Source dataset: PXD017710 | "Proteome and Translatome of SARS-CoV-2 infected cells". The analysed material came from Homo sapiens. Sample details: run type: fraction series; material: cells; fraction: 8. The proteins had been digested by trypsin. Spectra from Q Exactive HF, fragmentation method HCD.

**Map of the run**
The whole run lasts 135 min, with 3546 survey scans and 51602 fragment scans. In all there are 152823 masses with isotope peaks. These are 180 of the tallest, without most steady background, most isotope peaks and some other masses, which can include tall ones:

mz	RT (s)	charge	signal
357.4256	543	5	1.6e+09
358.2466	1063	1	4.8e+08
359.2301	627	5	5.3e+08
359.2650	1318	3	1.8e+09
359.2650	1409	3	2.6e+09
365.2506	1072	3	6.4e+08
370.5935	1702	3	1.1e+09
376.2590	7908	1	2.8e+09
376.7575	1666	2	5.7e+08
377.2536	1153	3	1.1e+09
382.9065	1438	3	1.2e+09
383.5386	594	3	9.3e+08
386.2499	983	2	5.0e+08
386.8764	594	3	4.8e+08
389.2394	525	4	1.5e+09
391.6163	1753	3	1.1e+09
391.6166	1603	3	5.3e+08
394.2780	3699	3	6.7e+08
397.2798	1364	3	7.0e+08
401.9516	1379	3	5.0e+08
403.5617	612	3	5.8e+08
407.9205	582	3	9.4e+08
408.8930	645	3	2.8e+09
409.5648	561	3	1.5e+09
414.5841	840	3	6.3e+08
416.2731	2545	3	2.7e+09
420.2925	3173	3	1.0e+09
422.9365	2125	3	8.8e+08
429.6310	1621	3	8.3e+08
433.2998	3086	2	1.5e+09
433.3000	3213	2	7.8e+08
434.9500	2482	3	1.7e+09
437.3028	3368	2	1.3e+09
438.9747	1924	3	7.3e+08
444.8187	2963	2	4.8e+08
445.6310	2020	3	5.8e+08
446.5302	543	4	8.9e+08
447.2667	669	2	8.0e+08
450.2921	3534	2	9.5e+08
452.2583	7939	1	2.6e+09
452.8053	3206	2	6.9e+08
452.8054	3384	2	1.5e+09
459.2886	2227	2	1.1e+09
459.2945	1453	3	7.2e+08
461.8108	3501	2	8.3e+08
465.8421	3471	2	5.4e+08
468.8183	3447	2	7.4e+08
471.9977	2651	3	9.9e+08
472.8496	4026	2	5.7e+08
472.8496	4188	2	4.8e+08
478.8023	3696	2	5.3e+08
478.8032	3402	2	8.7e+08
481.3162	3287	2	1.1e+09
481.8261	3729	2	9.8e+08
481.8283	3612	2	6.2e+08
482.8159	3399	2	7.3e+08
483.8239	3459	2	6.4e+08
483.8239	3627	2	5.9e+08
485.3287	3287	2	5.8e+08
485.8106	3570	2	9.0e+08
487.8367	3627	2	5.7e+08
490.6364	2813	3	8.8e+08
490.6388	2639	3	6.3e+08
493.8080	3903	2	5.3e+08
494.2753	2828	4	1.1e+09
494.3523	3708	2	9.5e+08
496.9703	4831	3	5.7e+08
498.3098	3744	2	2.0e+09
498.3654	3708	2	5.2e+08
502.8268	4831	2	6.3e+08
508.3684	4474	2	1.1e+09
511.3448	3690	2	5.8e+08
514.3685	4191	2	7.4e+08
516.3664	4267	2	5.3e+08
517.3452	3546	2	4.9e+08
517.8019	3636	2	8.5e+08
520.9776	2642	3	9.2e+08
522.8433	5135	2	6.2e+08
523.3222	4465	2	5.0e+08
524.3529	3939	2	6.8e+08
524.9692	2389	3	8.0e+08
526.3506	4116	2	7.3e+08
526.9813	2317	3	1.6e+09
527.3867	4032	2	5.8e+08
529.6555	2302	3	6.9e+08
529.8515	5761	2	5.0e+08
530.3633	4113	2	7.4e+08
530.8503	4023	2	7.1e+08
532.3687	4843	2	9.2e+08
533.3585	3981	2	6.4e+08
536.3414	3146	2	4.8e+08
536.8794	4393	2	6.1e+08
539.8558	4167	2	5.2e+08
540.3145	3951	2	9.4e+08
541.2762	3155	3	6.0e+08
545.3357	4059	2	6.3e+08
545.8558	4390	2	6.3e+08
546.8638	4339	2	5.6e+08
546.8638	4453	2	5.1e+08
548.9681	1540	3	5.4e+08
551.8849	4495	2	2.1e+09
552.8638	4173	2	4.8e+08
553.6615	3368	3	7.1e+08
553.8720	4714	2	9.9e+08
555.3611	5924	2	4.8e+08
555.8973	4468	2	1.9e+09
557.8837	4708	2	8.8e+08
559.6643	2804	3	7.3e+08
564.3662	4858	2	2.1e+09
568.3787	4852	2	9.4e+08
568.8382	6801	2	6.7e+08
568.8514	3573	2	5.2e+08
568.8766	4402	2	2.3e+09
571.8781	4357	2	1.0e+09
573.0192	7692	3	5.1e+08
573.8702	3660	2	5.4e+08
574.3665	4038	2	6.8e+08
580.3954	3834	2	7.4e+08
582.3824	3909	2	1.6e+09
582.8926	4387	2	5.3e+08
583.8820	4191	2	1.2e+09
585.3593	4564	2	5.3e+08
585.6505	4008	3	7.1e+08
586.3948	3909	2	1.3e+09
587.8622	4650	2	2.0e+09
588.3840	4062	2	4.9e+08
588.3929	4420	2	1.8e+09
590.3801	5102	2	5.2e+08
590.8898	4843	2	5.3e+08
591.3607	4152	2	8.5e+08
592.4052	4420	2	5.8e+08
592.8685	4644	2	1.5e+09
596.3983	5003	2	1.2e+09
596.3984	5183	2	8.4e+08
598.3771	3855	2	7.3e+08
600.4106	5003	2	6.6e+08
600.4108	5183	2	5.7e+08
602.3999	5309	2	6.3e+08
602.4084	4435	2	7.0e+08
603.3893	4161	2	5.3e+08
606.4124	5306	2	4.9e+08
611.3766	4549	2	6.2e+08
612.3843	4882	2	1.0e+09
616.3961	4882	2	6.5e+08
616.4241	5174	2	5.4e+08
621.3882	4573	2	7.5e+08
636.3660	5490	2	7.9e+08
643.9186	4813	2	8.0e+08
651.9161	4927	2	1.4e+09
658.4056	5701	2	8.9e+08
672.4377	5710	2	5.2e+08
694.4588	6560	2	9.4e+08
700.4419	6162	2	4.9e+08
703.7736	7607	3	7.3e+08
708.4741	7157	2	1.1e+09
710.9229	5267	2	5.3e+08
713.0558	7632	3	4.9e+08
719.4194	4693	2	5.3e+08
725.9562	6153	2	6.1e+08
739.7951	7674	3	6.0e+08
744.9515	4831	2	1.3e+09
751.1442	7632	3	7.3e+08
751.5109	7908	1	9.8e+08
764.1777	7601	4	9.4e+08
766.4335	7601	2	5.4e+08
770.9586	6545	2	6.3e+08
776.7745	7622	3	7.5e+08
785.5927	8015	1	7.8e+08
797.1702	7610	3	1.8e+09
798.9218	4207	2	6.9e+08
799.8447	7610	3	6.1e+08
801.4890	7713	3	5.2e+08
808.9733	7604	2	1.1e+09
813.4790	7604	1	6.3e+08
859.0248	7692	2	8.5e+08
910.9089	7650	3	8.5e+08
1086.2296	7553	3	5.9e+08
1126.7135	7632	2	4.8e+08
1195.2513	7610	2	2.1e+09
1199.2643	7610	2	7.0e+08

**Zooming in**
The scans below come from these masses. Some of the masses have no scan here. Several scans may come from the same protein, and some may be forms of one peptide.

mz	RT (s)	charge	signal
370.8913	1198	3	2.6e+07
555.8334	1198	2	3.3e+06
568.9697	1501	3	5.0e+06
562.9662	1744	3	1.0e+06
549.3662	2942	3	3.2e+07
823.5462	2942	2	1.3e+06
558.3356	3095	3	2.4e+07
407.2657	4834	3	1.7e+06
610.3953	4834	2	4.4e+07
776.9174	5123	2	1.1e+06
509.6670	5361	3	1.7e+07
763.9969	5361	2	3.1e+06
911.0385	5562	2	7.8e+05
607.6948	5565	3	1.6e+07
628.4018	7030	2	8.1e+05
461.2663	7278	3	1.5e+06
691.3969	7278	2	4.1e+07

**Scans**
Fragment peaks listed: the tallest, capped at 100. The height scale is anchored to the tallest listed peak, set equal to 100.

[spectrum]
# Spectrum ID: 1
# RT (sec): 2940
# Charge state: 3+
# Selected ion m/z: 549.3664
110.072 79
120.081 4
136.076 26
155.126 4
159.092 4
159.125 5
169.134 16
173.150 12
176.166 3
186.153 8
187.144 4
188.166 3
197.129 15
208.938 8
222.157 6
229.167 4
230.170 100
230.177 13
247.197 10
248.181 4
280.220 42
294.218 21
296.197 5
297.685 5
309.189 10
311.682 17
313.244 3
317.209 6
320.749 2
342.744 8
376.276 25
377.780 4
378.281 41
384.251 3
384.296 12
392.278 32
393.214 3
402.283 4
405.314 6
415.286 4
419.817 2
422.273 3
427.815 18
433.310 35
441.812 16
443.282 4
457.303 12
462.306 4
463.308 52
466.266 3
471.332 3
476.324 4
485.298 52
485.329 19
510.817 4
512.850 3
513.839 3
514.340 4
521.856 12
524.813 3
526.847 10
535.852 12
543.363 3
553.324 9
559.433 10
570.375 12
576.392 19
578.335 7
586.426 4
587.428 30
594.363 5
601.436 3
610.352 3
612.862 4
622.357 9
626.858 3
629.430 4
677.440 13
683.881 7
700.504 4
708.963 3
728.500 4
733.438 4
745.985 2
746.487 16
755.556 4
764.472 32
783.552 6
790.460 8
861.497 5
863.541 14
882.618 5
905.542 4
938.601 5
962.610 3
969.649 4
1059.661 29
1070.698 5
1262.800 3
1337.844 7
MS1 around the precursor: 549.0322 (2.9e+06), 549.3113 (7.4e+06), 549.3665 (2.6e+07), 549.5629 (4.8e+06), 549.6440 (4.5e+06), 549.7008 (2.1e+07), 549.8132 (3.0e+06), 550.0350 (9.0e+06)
Peptide: (+229.16)-K(+229.16)PVVSTISK(+229.16) - 99%
Peak labels: 230.170 -> whole tag, 463.308 -> y2, 764.472 -> y5, 392.278 -> b3++, 587.428 -> b1, 1059.661 -> y8, 376.276 -> y1, 294.218 -> b1++, 576.392 -> y3, 485.329 -> b5++, 441.812 -> b4++, 863.541 -> y6, 677.440 -> y4, 535.852 -> b6++, 526.847 -> b6-H2O++, 559.433 -> a1, 342.744 -> b2++, 783.552 -> b3, 882.618 -> b4, 1070.698 -> b6, 296.197 -> PVV internal, 755.556 -> a3, 476.324 -> b5-H2O++, 969.649 -> b5, 543.363 -> precursor-H2O+++, 962.610 -> y7

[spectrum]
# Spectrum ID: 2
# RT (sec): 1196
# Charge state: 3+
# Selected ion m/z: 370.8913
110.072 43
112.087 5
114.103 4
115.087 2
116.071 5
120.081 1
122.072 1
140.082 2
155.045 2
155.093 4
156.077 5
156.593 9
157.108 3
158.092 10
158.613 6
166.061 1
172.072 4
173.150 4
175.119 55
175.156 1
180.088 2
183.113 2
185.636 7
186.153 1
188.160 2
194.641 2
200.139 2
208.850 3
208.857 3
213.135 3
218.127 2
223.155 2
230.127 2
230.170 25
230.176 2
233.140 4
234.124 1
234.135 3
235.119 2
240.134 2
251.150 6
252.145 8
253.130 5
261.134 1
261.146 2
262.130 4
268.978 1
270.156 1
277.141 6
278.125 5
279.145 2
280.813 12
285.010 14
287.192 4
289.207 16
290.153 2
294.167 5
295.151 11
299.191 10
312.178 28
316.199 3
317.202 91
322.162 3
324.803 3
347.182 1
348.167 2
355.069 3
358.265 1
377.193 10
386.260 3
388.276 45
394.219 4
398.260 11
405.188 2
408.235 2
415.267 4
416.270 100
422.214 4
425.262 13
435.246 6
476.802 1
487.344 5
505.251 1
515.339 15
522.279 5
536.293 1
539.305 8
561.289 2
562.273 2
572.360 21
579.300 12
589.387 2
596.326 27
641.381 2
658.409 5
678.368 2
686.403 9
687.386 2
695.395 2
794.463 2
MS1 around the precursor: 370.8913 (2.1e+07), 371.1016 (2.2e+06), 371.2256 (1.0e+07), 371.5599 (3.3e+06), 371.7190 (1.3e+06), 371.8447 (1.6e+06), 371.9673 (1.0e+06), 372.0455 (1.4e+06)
Peptide: (+229.16)-SVVGNLHR - 99%
Peak labels: 416.270 -> b2, 317.202 -> b1, 175.119 -> y1, 388.276 -> a2, 110.072 -> Imm-H, 312.178 -> y2, 596.326 -> y5, 230.170 -> whole tag, 572.360 -> b4, 289.207 -> a1, 515.339 -> b3, 425.262 -> y3, 579.300 -> y5-NH3, 295.151 -> y2-NH3, 398.260 -> b2-H2O, 158.092 -> y1-NH3, 686.403 -> b5, 156.593 -> y2++, 539.305 -> y4, 251.150 -> LH internal, 294.167 -> y2-H2O, 658.409 -> a5, 112.087 -> Imm-R-NH3, 487.344 -> a3, 522.279 -> y4-NH3, 172.072 -> GN internal, 422.214 -> GNLH internal, 157.108 -> y1-H2O, 213.135 -> y3++, 408.235 -> y3-NH3, 695.395 -> y6, 290.153 -> y5-NH3++, 794.463 -> y7, 223.155 -> LH-CO internal, 678.368 -> y6-NH3, 270.156 -> y4++

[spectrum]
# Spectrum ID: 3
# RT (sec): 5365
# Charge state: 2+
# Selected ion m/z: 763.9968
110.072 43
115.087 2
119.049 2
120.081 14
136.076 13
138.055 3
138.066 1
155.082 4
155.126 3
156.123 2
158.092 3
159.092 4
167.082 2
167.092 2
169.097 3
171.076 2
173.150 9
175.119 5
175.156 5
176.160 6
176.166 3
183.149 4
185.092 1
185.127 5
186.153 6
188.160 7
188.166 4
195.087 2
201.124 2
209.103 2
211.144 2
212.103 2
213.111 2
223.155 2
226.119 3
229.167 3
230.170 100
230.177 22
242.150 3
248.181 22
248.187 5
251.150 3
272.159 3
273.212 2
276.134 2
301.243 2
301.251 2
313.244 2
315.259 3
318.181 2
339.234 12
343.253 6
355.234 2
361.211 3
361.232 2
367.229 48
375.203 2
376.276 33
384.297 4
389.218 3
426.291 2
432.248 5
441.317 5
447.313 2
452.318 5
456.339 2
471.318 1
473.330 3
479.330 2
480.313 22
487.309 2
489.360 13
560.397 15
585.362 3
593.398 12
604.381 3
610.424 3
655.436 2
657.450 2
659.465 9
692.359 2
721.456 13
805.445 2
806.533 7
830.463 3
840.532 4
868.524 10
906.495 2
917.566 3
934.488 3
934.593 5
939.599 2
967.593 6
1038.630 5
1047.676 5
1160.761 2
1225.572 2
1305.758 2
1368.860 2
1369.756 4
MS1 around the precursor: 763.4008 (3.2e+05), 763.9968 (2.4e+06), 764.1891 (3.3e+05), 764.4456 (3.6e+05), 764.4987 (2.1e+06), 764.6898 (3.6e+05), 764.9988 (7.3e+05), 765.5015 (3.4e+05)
Peptide: (+229.16)-HILQFVAIK(+229.16) - 99%
Peak labels: 230.170 -> whole tag, 367.229 -> b1, 110.072 -> Imm-H, 376.276 -> y1, 480.313 -> b2, 560.397 -> y3, 120.081 -> Imm-F, 721.456 -> b4, 489.360 -> y2, 339.234 -> a1, 593.398 -> b3, 868.524 -> b5, 659.465 -> y4, 806.533 -> y5, 967.593 -> b6, 452.318 -> a2, 1047.676 -> y7, 185.127 -> AI internal, 1038.630 -> b7, 934.593 -> y6, 840.532 -> a5, 242.150 -> LQ internal, 389.218 -> LQF internal, 917.566 -> y6-NH3, 355.234 -> ILQ internal, 1160.761 -> y8, 375.203 -> QFV internal, 361.232 -> b4++, 318.181 -> FVA internal, 939.599 -> a6, 276.134 -> QF internal

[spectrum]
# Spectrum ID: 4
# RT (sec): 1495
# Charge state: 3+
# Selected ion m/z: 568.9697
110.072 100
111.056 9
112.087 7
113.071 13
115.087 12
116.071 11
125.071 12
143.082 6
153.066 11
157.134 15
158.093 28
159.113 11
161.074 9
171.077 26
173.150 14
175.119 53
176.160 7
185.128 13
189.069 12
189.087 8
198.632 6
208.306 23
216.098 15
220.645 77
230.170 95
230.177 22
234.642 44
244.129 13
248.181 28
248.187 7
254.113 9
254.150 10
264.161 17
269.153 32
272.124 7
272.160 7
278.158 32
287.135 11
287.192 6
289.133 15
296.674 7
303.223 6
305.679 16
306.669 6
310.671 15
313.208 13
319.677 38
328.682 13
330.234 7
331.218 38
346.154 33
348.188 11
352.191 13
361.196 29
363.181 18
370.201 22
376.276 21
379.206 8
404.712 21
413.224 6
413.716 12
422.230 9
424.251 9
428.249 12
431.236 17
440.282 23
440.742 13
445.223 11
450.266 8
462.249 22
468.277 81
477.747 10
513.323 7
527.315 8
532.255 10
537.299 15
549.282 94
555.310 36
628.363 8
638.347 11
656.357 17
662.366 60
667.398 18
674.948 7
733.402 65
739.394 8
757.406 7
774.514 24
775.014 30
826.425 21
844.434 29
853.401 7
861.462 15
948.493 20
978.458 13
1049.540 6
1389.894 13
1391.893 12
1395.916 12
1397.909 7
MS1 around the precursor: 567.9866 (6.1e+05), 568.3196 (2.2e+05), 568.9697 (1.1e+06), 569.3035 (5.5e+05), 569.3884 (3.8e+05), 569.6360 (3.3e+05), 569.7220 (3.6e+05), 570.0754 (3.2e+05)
Peptide: (+229.16)-THSTTSQAISVGMR - 99%
Peak labels: 110.072 -> Imm-H, 230.170 -> whole tag, 549.282 -> y5, 468.277 -> b2, 733.402 -> y7, 662.366 -> y6, 175.119 -> y1, 234.642 -> b2++, 319.677 -> b4-H2O++, 331.218 -> b1, 555.310 -> b3, 346.154 -> y3-NH3, 269.153 -> b3-H2O++, 278.158 -> b3++, 844.434 -> b6, 158.093 -> y1-NH3, 171.077 -> ST-H2O internal, 440.282 -> a2, 462.249 -> y4, 370.201 -> b5-H2O++, 826.425 -> b6-H2O, 948.493 -> y9, 363.181 -> y3, 656.357 -> b4, 431.236 -> y8++, 216.098 -> SQ internal, 537.299 -> b3-H2O, 289.133 -> y2-NH3, 861.462 -> y8, 157.134 -> AI-CO internal, 185.128 -> AI internal, 244.129 -> SVG internal, 328.682 -> b4++, 413.716 -> b6-H2O++, 189.069 -> GM internal, 638.347 -> b4-H2O, 287.135 -> SQA internal, 445.223 -> y4-NH3, 532.255 -> y5-NH3, 254.150 -> AIS-H2O internal, 477.747 -> b7-H2O++, 422.230 -> y8-H2O++, 161.074 -> GM-CO internal, 527.315 -> a3, 450.266 -> b2-H2O, 739.394 -> b5-H2O, 379.206 -> b5++, 189.087 -> ST internal, 628.363 -> a4, 757.406 -> b5, 112.087 -> Imm-R-NH3, 272.160 -> AIS internal, 303.223 -> a1, 1049.540 -> y10

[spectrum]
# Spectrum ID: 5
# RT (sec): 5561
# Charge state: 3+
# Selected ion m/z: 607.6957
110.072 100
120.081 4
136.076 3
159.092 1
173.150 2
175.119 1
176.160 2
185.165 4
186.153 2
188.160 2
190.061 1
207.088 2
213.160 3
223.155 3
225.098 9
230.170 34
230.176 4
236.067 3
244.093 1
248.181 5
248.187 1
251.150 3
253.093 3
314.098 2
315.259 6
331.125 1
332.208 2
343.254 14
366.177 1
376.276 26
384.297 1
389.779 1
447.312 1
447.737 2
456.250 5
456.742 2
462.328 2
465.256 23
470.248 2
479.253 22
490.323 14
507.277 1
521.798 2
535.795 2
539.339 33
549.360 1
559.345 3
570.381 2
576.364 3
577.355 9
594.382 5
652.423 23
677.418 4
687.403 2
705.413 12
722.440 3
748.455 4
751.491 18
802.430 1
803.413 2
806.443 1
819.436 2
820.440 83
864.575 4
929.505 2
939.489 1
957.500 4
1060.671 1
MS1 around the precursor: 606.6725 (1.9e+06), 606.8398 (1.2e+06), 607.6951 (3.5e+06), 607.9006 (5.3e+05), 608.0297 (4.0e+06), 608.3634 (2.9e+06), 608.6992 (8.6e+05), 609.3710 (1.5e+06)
Peptide: (+229.16)-LFSQDHLVIYK(+229.16) - 99%
Peak labels: 110.072 -> Imm-H, 820.440 -> b5, 230.170 -> whole tag, 539.339 -> y2, 376.276 -> y1, 652.423 -> y3, 479.253 -> b6++, 751.491 -> y4, 343.254 -> b1, 490.323 -> b2, 705.413 -> b4, 225.098 -> DH-CO internal, 577.355 -> b3, 315.259 -> a1, 120.081 -> Imm-F, 957.500 -> b6, 677.418 -> a4, 185.165 -> LV-CO internal, 864.575 -> y5, 559.345 -> b3-H2O, 223.155 -> HL-CO internal, 253.093 -> DH internal, 251.150 -> HL internal, 136.076 -> Imm-Y, 213.160 -> LV internal, 470.248 -> b6-H2O++, 535.795 -> b7++, 462.328 -> a2, 687.403 -> b4-H2O, 929.505 -> a6, 803.413 -> b5-NH3, 939.489 -> b6-H2O, 802.430 -> b5-H2O, 549.360 -> a3, 331.125 -> SQD internal, 366.177 -> DHL internal, 244.093 -> QD internal

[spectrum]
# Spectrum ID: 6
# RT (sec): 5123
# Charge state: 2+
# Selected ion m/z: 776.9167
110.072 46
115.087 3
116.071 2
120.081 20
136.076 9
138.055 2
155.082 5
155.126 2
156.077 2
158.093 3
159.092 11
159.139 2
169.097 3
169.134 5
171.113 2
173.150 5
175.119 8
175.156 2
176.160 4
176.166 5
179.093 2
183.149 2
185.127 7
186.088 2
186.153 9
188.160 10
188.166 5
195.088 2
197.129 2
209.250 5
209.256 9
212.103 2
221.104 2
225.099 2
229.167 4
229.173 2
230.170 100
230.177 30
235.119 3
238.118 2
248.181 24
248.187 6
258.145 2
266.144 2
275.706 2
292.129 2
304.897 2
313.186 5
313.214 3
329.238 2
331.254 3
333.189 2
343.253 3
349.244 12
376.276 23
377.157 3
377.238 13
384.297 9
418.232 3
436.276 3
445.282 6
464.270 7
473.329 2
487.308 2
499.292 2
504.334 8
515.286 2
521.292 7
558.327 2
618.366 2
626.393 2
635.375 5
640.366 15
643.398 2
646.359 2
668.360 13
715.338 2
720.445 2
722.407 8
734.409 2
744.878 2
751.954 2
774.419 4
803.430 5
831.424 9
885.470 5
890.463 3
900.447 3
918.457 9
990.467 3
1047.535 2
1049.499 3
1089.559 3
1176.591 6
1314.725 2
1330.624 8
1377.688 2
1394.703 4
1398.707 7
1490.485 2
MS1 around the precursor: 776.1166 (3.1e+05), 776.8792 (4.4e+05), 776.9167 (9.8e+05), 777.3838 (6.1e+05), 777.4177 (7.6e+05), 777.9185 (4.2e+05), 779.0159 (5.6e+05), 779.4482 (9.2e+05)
Peptide: (+229.16)-FSGFYSMQK(+229.16) - 99%
Peak labels: 230.170 -> whole tag, 376.276 -> y1, 120.081 -> Imm-F, 640.366 -> a4, 668.360 -> b4, 377.238 -> b1, 349.244 -> a1, 831.424 -> b5, 918.457 -> b6, 136.076 -> Imm-Y, 722.407 -> y4, 504.334 -> y2, 464.270 -> b2, 521.292 -> b3, 1176.591 -> y8, 635.375 -> y3, 885.470 -> y5, 803.430 -> a5, 436.276 -> a2, 900.447 -> b6-H2O, 1049.499 -> b7, 890.463 -> a6, 1089.559 -> y7, 487.308 -> y2-NH3, 292.129 -> SGF internal

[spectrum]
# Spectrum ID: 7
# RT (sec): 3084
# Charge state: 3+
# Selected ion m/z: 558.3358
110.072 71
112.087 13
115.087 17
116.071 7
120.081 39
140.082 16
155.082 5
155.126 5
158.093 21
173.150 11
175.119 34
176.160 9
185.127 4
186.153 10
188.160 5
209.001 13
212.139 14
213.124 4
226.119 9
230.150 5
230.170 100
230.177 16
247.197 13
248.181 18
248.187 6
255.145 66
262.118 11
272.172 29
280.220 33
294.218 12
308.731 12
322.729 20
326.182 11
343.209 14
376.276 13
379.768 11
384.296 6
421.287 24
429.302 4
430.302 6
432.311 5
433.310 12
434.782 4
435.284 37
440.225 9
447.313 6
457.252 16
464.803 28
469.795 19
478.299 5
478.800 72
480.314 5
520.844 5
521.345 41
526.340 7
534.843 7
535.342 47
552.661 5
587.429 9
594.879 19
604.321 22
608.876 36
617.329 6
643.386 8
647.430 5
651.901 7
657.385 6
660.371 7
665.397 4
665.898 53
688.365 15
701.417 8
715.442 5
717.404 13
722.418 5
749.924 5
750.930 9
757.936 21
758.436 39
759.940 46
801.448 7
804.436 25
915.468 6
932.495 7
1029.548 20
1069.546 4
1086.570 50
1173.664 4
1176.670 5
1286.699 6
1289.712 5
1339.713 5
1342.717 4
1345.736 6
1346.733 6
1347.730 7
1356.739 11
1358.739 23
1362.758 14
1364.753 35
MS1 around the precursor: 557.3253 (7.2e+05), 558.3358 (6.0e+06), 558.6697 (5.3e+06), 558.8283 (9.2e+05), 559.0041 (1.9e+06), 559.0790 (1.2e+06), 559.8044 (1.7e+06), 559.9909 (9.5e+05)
Peptide: (+229.16)-K(+229.16)GPQSLFNAPR - 99%
Peak labels: 230.170 -> whole tag, 478.800 -> b5++, 255.145 -> y2-NH3, 665.898 -> b8++, 1086.570 -> y10, 535.342 -> b6++, 120.081 -> Imm-F, 435.284 -> b4++, 608.876 -> b7++, 175.119 -> y1, 272.172 -> y2, 804.436 -> y7, 604.321 -> y5, 158.093 -> y1-NH3, 1029.548 -> y9, 322.729 -> b2++, 469.795 -> b5-H2O++, 457.252 -> y4, 343.209 -> y3, 717.404 -> y6, 112.087 -> Imm-R-NH3, 294.218 -> b1++, 326.182 -> y3-NH3, 262.118 -> FN internal, 587.429 -> b1, 440.225 -> y4-NH3, 226.119 -> PQ internal, 701.417 -> b9++, 526.340 -> b6-H2O++, 932.495 -> y8, 657.385 -> b8-NH3++, 915.468 -> y8-NH3, 552.661 -> precursor-NH3+++, 155.082 -> GP internal, 1069.546 -> y10-NH3
Probable co-eluting peptide: (+229.16)-GLC(+57.02)GAIHSSIAK(+229.16) (3+, m/z 557.99): 376.276 -> y1, 447.313 -> y2, 617.329 -> b4, 647.430 -> y4, 688.365 -> b5, 801.448 -> b6

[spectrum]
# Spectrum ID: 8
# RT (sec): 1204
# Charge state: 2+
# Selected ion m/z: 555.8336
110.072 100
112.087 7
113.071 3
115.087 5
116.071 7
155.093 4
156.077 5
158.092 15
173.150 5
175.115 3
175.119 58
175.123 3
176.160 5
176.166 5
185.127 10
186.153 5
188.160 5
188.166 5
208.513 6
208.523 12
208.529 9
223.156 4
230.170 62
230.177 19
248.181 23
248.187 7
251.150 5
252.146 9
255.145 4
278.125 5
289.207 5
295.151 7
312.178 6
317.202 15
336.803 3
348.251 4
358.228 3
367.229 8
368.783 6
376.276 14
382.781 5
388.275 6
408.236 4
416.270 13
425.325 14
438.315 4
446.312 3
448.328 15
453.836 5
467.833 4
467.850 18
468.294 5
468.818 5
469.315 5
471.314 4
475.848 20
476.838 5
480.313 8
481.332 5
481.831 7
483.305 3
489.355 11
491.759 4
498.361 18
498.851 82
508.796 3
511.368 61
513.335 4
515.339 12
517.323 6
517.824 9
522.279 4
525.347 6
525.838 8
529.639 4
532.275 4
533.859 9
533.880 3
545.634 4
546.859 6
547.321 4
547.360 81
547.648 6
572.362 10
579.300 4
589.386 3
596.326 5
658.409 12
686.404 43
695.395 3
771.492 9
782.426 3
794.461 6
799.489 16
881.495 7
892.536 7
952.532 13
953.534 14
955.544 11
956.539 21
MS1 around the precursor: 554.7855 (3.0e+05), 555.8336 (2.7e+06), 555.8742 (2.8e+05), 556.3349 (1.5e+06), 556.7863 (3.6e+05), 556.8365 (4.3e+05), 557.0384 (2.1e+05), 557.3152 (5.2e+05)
Same neutral mass as scan 2, at another charge and at about the same time. Recurring here: that scan's b3, b4, b5, y1, y2, y5, y6 and y7.
Peptide: (+229.16)-SVVGNLHR - 99%
Peak labels: 110.072 -> Imm-H, 230.170 -> whole tag, 175.119 -> y1, 686.404 -> b5, 799.489 -> b6, 317.202 -> b1, 158.092 -> y1-NH3, 416.270 -> b2, 658.409 -> a5, 515.339 -> b3, 572.362 -> b4, 771.492 -> a6, 112.087 -> Imm-R-NH3, 295.151 -> y2-NH3, 388.275 -> a2, 794.461 -> y7, 312.178 -> y2, 289.207 -> a1, 596.326 -> y5, 522.279 -> y4-NH3, 579.300 -> y5-NH3, 547.321 -> precursor-NH3++, 408.236 -> y3-NH3, 695.395 -> y6

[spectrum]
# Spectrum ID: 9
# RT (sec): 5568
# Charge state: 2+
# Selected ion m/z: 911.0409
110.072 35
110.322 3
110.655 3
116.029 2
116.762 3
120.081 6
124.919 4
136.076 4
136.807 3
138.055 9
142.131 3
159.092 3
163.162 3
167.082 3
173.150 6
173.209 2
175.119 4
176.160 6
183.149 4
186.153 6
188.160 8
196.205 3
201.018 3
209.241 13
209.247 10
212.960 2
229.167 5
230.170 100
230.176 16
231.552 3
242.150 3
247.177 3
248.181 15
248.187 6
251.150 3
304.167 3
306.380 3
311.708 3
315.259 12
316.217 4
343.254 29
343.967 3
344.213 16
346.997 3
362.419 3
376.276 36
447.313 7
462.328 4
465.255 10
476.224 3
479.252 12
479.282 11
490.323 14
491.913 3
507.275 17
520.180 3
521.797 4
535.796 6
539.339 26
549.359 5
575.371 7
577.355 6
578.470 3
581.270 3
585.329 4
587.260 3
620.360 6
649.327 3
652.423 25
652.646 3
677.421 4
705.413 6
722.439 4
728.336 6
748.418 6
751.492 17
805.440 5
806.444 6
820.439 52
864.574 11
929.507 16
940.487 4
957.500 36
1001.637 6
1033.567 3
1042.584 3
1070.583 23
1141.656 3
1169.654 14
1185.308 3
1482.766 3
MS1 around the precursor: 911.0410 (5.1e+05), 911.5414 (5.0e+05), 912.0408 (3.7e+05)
The same neutral mass as scan 5, at another charge and at about the same time. Shared peaks include that scan's b6, b6++, b7++, y1, y2, y3, y4 and y5.
Peptide: (+229.16)-LFSQDHLVIYK(+229.16) - 99%
Peak labels: 230.170 -> whole tag, 820.439 -> b5, 376.276 -> y1, 957.500 -> b6, 110.072 -> Imm-H, 343.254 -> b1, 539.339 -> y2, 652.423 -> y3, 1070.583 -> b7, 751.492 -> y4, 929.507 -> a6, 490.323 -> b2, 1169.654 -> b8, 479.252 -> b6++, 315.259 -> a1, 864.574 -> y5, 120.081 -> Imm-F, 705.413 -> b4, 1001.637 -> y6, 577.355 -> b3, 535.796 -> b7++, 549.359 -> a3, 462.328 -> a2, 136.076 -> Imm-Y, 677.421 -> a4, 585.329 -> b8++, 251.150 -> HL internal, 1141.656 -> a8, 1042.584 -> a7

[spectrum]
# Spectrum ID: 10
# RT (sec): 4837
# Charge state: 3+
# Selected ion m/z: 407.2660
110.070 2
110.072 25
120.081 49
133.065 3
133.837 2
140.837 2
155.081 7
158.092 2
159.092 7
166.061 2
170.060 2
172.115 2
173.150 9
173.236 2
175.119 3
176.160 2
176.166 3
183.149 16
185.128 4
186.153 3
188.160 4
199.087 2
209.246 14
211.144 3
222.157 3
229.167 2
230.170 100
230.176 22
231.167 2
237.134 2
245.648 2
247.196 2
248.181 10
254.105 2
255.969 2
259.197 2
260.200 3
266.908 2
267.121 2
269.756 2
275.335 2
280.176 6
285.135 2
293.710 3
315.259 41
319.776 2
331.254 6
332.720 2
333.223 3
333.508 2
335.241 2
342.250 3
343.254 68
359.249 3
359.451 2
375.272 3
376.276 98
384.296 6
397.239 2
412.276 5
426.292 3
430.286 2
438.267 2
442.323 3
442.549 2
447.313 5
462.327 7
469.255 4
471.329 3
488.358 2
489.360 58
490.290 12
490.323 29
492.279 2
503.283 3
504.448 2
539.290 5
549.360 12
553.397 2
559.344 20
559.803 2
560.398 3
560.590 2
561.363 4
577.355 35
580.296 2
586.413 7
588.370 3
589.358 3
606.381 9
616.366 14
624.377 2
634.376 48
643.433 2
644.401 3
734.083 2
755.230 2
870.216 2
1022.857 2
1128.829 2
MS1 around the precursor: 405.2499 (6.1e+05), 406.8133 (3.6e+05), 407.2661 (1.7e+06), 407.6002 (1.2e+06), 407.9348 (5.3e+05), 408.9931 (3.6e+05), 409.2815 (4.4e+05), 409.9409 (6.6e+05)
Peptide: (+229.16)-IFSGPLK(+229.16) - 98%
Peak labels: 230.170 -> whole tag, 376.276 -> y1, 343.254 -> b1, 489.360 -> y2, 120.081 -> Imm-F, 634.376 -> b4, 315.259 -> a1, 577.355 -> b3, 490.323 -> b2, 559.344 -> b3-H2O, 183.149 -> PL-CO internal, 616.366 -> b4-H2O, 549.360 -> a3, 606.381 -> a4, 155.081 -> GP internal, 586.413 -> y3, 462.327 -> a2, 211.144 -> PL internal, 359.249 -> y1-NH3, 293.710 -> y3++, 643.433 -> y4

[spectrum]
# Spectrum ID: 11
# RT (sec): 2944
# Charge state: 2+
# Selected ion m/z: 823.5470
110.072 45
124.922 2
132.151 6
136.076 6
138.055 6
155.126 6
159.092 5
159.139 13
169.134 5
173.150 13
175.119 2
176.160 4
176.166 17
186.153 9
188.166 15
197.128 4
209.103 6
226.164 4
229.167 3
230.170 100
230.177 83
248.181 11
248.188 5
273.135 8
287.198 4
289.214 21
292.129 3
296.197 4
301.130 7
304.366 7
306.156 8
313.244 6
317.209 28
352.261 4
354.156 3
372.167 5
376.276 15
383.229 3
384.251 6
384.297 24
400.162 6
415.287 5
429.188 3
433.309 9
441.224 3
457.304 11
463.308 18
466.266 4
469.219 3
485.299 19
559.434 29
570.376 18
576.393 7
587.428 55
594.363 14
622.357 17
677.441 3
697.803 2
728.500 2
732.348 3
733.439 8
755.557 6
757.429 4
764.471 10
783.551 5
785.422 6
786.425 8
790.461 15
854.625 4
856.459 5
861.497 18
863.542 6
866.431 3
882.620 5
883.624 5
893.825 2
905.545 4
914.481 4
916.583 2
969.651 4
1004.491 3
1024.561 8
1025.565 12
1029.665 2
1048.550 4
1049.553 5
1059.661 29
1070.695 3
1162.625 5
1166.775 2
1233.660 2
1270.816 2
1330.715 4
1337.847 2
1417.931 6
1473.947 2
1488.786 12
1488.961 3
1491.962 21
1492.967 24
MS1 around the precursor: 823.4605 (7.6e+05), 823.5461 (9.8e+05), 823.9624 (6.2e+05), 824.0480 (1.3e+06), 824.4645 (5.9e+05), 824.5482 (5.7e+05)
Same neutral mass as scan 1, at another charge and at about the same time. The peaks in common include that scan's b6, y1, y2, y3, y4, y5, y6 and y8.
Peptide: (+229.16)-K(+229.16)PVVSTISK(+229.16) - 99%
Peak labels: 230.170 -> whole tag, 587.428 -> b1, 559.434 -> a1, 1059.661 -> y8, 463.308 -> y2, 376.276 -> y1, 764.471 -> y5, 576.393 -> y3, 863.542 -> y6, 755.557 -> a3, 783.551 -> b3, 883.624 -> b4 isotope, 882.620 -> b4, 969.651 -> b5, 854.625 -> a4, 677.441 -> y4, 1070.695 -> b6, 1270.816 -> b8

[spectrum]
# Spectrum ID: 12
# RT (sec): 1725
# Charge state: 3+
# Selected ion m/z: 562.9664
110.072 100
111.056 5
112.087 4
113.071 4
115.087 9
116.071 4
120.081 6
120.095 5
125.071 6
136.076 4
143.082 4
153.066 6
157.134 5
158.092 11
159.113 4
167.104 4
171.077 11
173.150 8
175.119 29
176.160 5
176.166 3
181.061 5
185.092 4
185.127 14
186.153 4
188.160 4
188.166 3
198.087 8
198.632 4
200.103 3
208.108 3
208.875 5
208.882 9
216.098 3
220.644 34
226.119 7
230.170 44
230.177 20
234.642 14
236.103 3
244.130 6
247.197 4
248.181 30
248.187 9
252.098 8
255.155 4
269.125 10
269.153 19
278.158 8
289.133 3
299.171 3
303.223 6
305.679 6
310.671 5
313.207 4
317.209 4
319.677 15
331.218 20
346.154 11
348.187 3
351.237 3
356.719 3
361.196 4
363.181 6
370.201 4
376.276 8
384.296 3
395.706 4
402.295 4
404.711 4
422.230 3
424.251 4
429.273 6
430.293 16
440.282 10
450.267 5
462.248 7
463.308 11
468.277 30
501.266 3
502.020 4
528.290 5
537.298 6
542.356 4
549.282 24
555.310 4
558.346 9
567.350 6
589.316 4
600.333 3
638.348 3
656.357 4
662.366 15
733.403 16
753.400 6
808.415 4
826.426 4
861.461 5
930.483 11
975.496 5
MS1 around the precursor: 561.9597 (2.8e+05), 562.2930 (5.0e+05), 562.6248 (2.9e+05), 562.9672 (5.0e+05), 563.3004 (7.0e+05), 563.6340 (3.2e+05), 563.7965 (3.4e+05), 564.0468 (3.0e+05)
Relative to scan 4, the neutral mass is about 18.01 Da lighter. Shared peaks include scan 4's b4, y1, y3, y4, y5, y6, y7 and y8. Shifted by that mass: scan 4's b6 to 826.426, y9 to 930.483.
Peptide: (+229.16)-THSTTS(-18.01)QAISVGMR - 70%; else (+229.16)-THSTT(-18.01)SQAISVGMR - 10%; else (+229.16)-THST(-18.01)TSQAISVGMR - 5%
Peak labels (best match): 110.072 -> Imm-H, 230.170 -> whole tag, 468.277 -> b2, 175.119 -> y1, 549.282 -> y5, 331.218 -> b1, 269.153 -> b3-H2O++, 733.403 -> y7, 319.677 -> b4-H2O++, 662.366 -> y6, 185.127 -> AI internal, 234.642 -> b2++, 930.483 -> y9, 158.092 -> y1-NH3, 171.077 -> TS(-18.01) internal, 346.154 -> y3-NH3, 440.282 -> a2, 269.125 -> S(-18.01)QA internal, 198.087 -> S(-18.01)Q internal, 278.158 -> b3++, 226.119 -> SVG-H2O internal, 462.248 -> y4, 537.298 -> b3-H2O, 244.130 -> SVG internal, 153.066 -> TS(-18.01)-H2O internal, 363.181 -> y3, 303.223 -> a1, 861.461 -> y8, 450.267 -> b2-H2O, 157.134 -> AI-CO internal, 656.357 -> b4, 112.087 -> Imm-R-NH3, 404.711 -> b6-H2O++, 370.201 -> b5-H2O++, 143.082 -> TS(-18.01)-CO internal, 555.310 -> b3, 826.426 -> b6, 808.415 -> b6-H2O, 638.348 -> b4-H2O, 422.230 -> y8-H2O++, 200.103 -> QA internal, 289.133 -> y2-NH3

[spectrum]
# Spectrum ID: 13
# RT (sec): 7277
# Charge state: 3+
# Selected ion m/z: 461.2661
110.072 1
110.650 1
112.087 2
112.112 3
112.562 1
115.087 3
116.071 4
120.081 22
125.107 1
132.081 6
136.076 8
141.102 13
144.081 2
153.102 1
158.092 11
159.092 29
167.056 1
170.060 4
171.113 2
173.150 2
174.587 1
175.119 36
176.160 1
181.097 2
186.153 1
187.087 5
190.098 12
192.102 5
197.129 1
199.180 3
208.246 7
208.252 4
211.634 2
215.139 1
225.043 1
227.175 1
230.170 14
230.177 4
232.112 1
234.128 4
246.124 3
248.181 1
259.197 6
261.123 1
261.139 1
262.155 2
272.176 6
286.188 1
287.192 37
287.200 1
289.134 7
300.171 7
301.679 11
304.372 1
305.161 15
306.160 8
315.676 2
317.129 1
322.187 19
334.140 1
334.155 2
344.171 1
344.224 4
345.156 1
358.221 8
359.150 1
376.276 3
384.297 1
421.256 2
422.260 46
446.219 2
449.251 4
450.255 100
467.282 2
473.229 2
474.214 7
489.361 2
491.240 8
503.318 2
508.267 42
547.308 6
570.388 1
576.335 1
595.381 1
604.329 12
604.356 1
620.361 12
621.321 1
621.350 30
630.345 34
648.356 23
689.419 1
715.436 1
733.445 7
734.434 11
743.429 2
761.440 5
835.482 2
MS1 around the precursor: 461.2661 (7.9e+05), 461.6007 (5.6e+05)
Peptide: (+229.16)-GYPTLLWFR - 99%
Peak labels: 450.255 -> b2, 422.260 -> a2, 508.267 -> y3, 287.192 -> b1, 175.119 -> y1, 630.345 -> b4-H2O, 621.350 -> y4, 159.092 -> Imm-W, 648.356 -> b4, 120.081 -> Imm-F, 322.187 -> y2, 305.161 -> y2-NH3, 230.170 -> whole tag, 620.361 -> a4, 604.329 -> y4-NH3, 734.434 -> y5, 158.092 -> y1-NH3, 306.160 -> WF-CO internal, 491.240 -> y3-NH3, 136.076 -> Imm-Y, 733.445 -> a5, 300.171 -> LW internal, 547.308 -> b3, 259.197 -> a1, 272.176 -> LW-CO internal, 761.440 -> b5, 246.124 -> y3-NH3++, 199.180 -> LL-CO internal, 334.155 -> WF internal, 743.429 -> b5-H2O, 112.087 -> Imm-R-NH3, 835.482 -> y6, 261.123 -> YP internal, 215.139 -> TL internal, 197.129 -> TL-H2O internal, 227.175 -> LL internal

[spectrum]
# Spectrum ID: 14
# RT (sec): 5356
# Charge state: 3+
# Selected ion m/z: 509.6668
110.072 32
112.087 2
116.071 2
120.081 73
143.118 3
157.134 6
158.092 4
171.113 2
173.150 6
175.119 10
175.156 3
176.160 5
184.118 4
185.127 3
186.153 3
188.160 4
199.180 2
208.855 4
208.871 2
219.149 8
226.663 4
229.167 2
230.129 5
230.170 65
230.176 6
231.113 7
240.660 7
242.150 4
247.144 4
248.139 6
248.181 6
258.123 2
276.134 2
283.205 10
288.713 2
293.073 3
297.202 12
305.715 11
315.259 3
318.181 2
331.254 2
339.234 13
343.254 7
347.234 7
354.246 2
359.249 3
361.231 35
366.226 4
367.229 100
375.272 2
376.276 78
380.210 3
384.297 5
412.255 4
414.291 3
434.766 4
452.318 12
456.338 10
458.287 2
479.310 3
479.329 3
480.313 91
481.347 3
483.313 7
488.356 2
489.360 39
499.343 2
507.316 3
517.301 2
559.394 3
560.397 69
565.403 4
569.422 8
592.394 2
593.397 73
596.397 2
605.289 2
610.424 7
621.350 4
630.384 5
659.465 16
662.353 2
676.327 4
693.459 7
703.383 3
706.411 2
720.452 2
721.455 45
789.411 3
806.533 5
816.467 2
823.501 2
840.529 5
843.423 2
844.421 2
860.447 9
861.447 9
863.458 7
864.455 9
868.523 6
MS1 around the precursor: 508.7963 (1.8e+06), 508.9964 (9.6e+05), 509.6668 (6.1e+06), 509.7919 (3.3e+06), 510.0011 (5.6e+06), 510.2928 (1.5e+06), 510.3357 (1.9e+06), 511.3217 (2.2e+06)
The same neutral mass as scan 3, at another charge and at about the same time. Recurring here: scan 3's b4, b4++, b5, y1, y2, y3, y4 and y5.
Peptide: (+229.16)-HILQFVAIK(+229.16) - 99%
Peak labels: 367.229 -> b1, 480.313 -> b2, 376.276 -> y1, 120.081 -> Imm-F, 593.397 -> b3, 560.397 -> y3, 230.170 -> whole tag, 721.455 -> b4, 489.360 -> y2, 361.231 -> b4++, 110.072 -> Imm-H, 659.465 -> y4, 339.234 -> a1, 452.318 -> a2, 297.202 -> b3++, 219.149 -> FV-CO internal, 693.459 -> a4, 240.660 -> b2++, 868.523 -> b5, 248.139 -> QF-CO internal, 157.134 -> AI-CO internal, 806.533 -> y5, 840.529 -> a5, 565.403 -> a3, 434.766 -> b5++, 247.144 -> FV internal, 242.150 -> LQ internal, 184.118 -> b1++, 359.249 -> y1-NH3, 185.127 -> AI internal, 143.118 -> VA-CO internal, 318.181 -> FVA internal, 276.134 -> QF internal, 171.113 -> VA internal

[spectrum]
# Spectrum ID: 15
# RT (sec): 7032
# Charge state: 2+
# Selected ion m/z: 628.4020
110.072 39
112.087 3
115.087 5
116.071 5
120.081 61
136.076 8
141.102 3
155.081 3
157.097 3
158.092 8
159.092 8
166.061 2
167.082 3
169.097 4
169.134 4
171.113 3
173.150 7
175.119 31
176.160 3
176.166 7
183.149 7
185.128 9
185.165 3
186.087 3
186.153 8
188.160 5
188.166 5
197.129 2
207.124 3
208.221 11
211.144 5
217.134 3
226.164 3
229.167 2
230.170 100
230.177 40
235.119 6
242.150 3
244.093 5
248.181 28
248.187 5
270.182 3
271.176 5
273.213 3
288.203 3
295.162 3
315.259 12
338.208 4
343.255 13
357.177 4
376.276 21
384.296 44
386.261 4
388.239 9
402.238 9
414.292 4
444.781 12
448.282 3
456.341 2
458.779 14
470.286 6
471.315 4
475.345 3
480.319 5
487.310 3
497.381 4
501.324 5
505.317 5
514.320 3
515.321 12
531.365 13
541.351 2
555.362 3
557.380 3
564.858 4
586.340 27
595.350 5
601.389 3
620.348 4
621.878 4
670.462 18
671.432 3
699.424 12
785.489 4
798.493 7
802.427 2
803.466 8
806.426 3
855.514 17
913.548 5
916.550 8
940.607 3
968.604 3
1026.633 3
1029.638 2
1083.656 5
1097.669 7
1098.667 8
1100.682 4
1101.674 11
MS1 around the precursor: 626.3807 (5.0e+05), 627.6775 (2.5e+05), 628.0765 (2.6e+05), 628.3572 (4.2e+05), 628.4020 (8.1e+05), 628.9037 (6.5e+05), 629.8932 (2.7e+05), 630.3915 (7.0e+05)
Peptide: (+229.16)-IQDIVGILR - 99%
Peak labels: 230.170 -> whole tag, 175.119 -> y1, 586.340 -> b3, 670.462 -> y6, 855.514 -> b6, 343.255 -> b1, 699.424 -> b4, 315.259 -> a1, 158.092 -> y1-NH3, 798.493 -> b5, 913.548 -> y8, 271.176 -> y2-NH3, 471.315 -> b2, 785.489 -> y7, 288.203 -> y2, 112.087 -> Imm-R-NH3, 557.380 -> y5, 671.432 -> a4, 968.604 -> b7, 940.607 -> a7

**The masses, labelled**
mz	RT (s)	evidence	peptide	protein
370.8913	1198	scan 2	(+229.16)-SVVGNLHR	NOP2
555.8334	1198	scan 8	(+229.16)-SVVGNLHR	NOP2
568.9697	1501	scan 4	(+229.16)-THSTTSQAISVGMR	ELAC2
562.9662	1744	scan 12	(+229.16)-THSTTS(-18.01)QAISVGMR (site uncertain)	ELAC2
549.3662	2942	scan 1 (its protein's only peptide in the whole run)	(+229.16)-K(+229.16)PVVSTISK(+229.16)	SLC7A11 (rests on one peptide)
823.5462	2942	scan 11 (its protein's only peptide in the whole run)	(+229.16)-K(+229.16)PVVSTISK(+229.16)	SLC7A11 (rests on one peptide)
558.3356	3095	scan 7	(+229.16)-K(+229.16)GPQSLFNAPR	NOP2
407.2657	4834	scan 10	(+229.16)-IFSGPLK(+229.16)	ELAC2
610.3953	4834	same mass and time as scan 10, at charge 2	(+229.16)-IFSGPLK(+229.16)	ELAC2
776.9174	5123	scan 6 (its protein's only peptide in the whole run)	(+229.16)-FSGFYSMQK(+229.16)	CRIM1 (rests on one peptide)
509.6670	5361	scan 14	(+229.16)-HILQFVAIK(+229.16)	NUDT9
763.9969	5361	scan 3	(+229.16)-HILQFVAIK(+229.16)	NUDT9
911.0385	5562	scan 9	(+229.16)-LFSQDHLVIYK(+229.16)	NUDT9
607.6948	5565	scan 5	(+229.16)-LFSQDHLVIYK(+229.16)	NUDT9
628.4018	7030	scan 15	(+229.16)-IQDIVGILR	NOP2
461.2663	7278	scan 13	(+229.16)-GYPTLLWFR	TXNDC5
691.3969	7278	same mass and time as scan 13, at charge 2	(+229.16)-GYPTLLWFR	TXNDC5

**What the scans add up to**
- Scans 2, 7, 8 and 15: 3 peptides of 28S rRNA (cytosine(4447)-C(5))-methyltransferase (NOP2, P46087). These scans cover residues 92-102, 243-251 and 424-431 of its 812 residues.
- Scans 3, 5, 9 and 14: 2 peptides of ADP-ribose pyrophosphatase, mitochondrial (NUDT9, Q9BW91). These scans cover residues 195-203 and 256-266 of its 350 residues.
- Scans 4, 10 and 12: 2 peptides of Zinc phosphodiesterase ELAC protein 2 (ELAC2, Q9BQ52). These scans cover residues 153-159 and 701-714 of its 826 residues.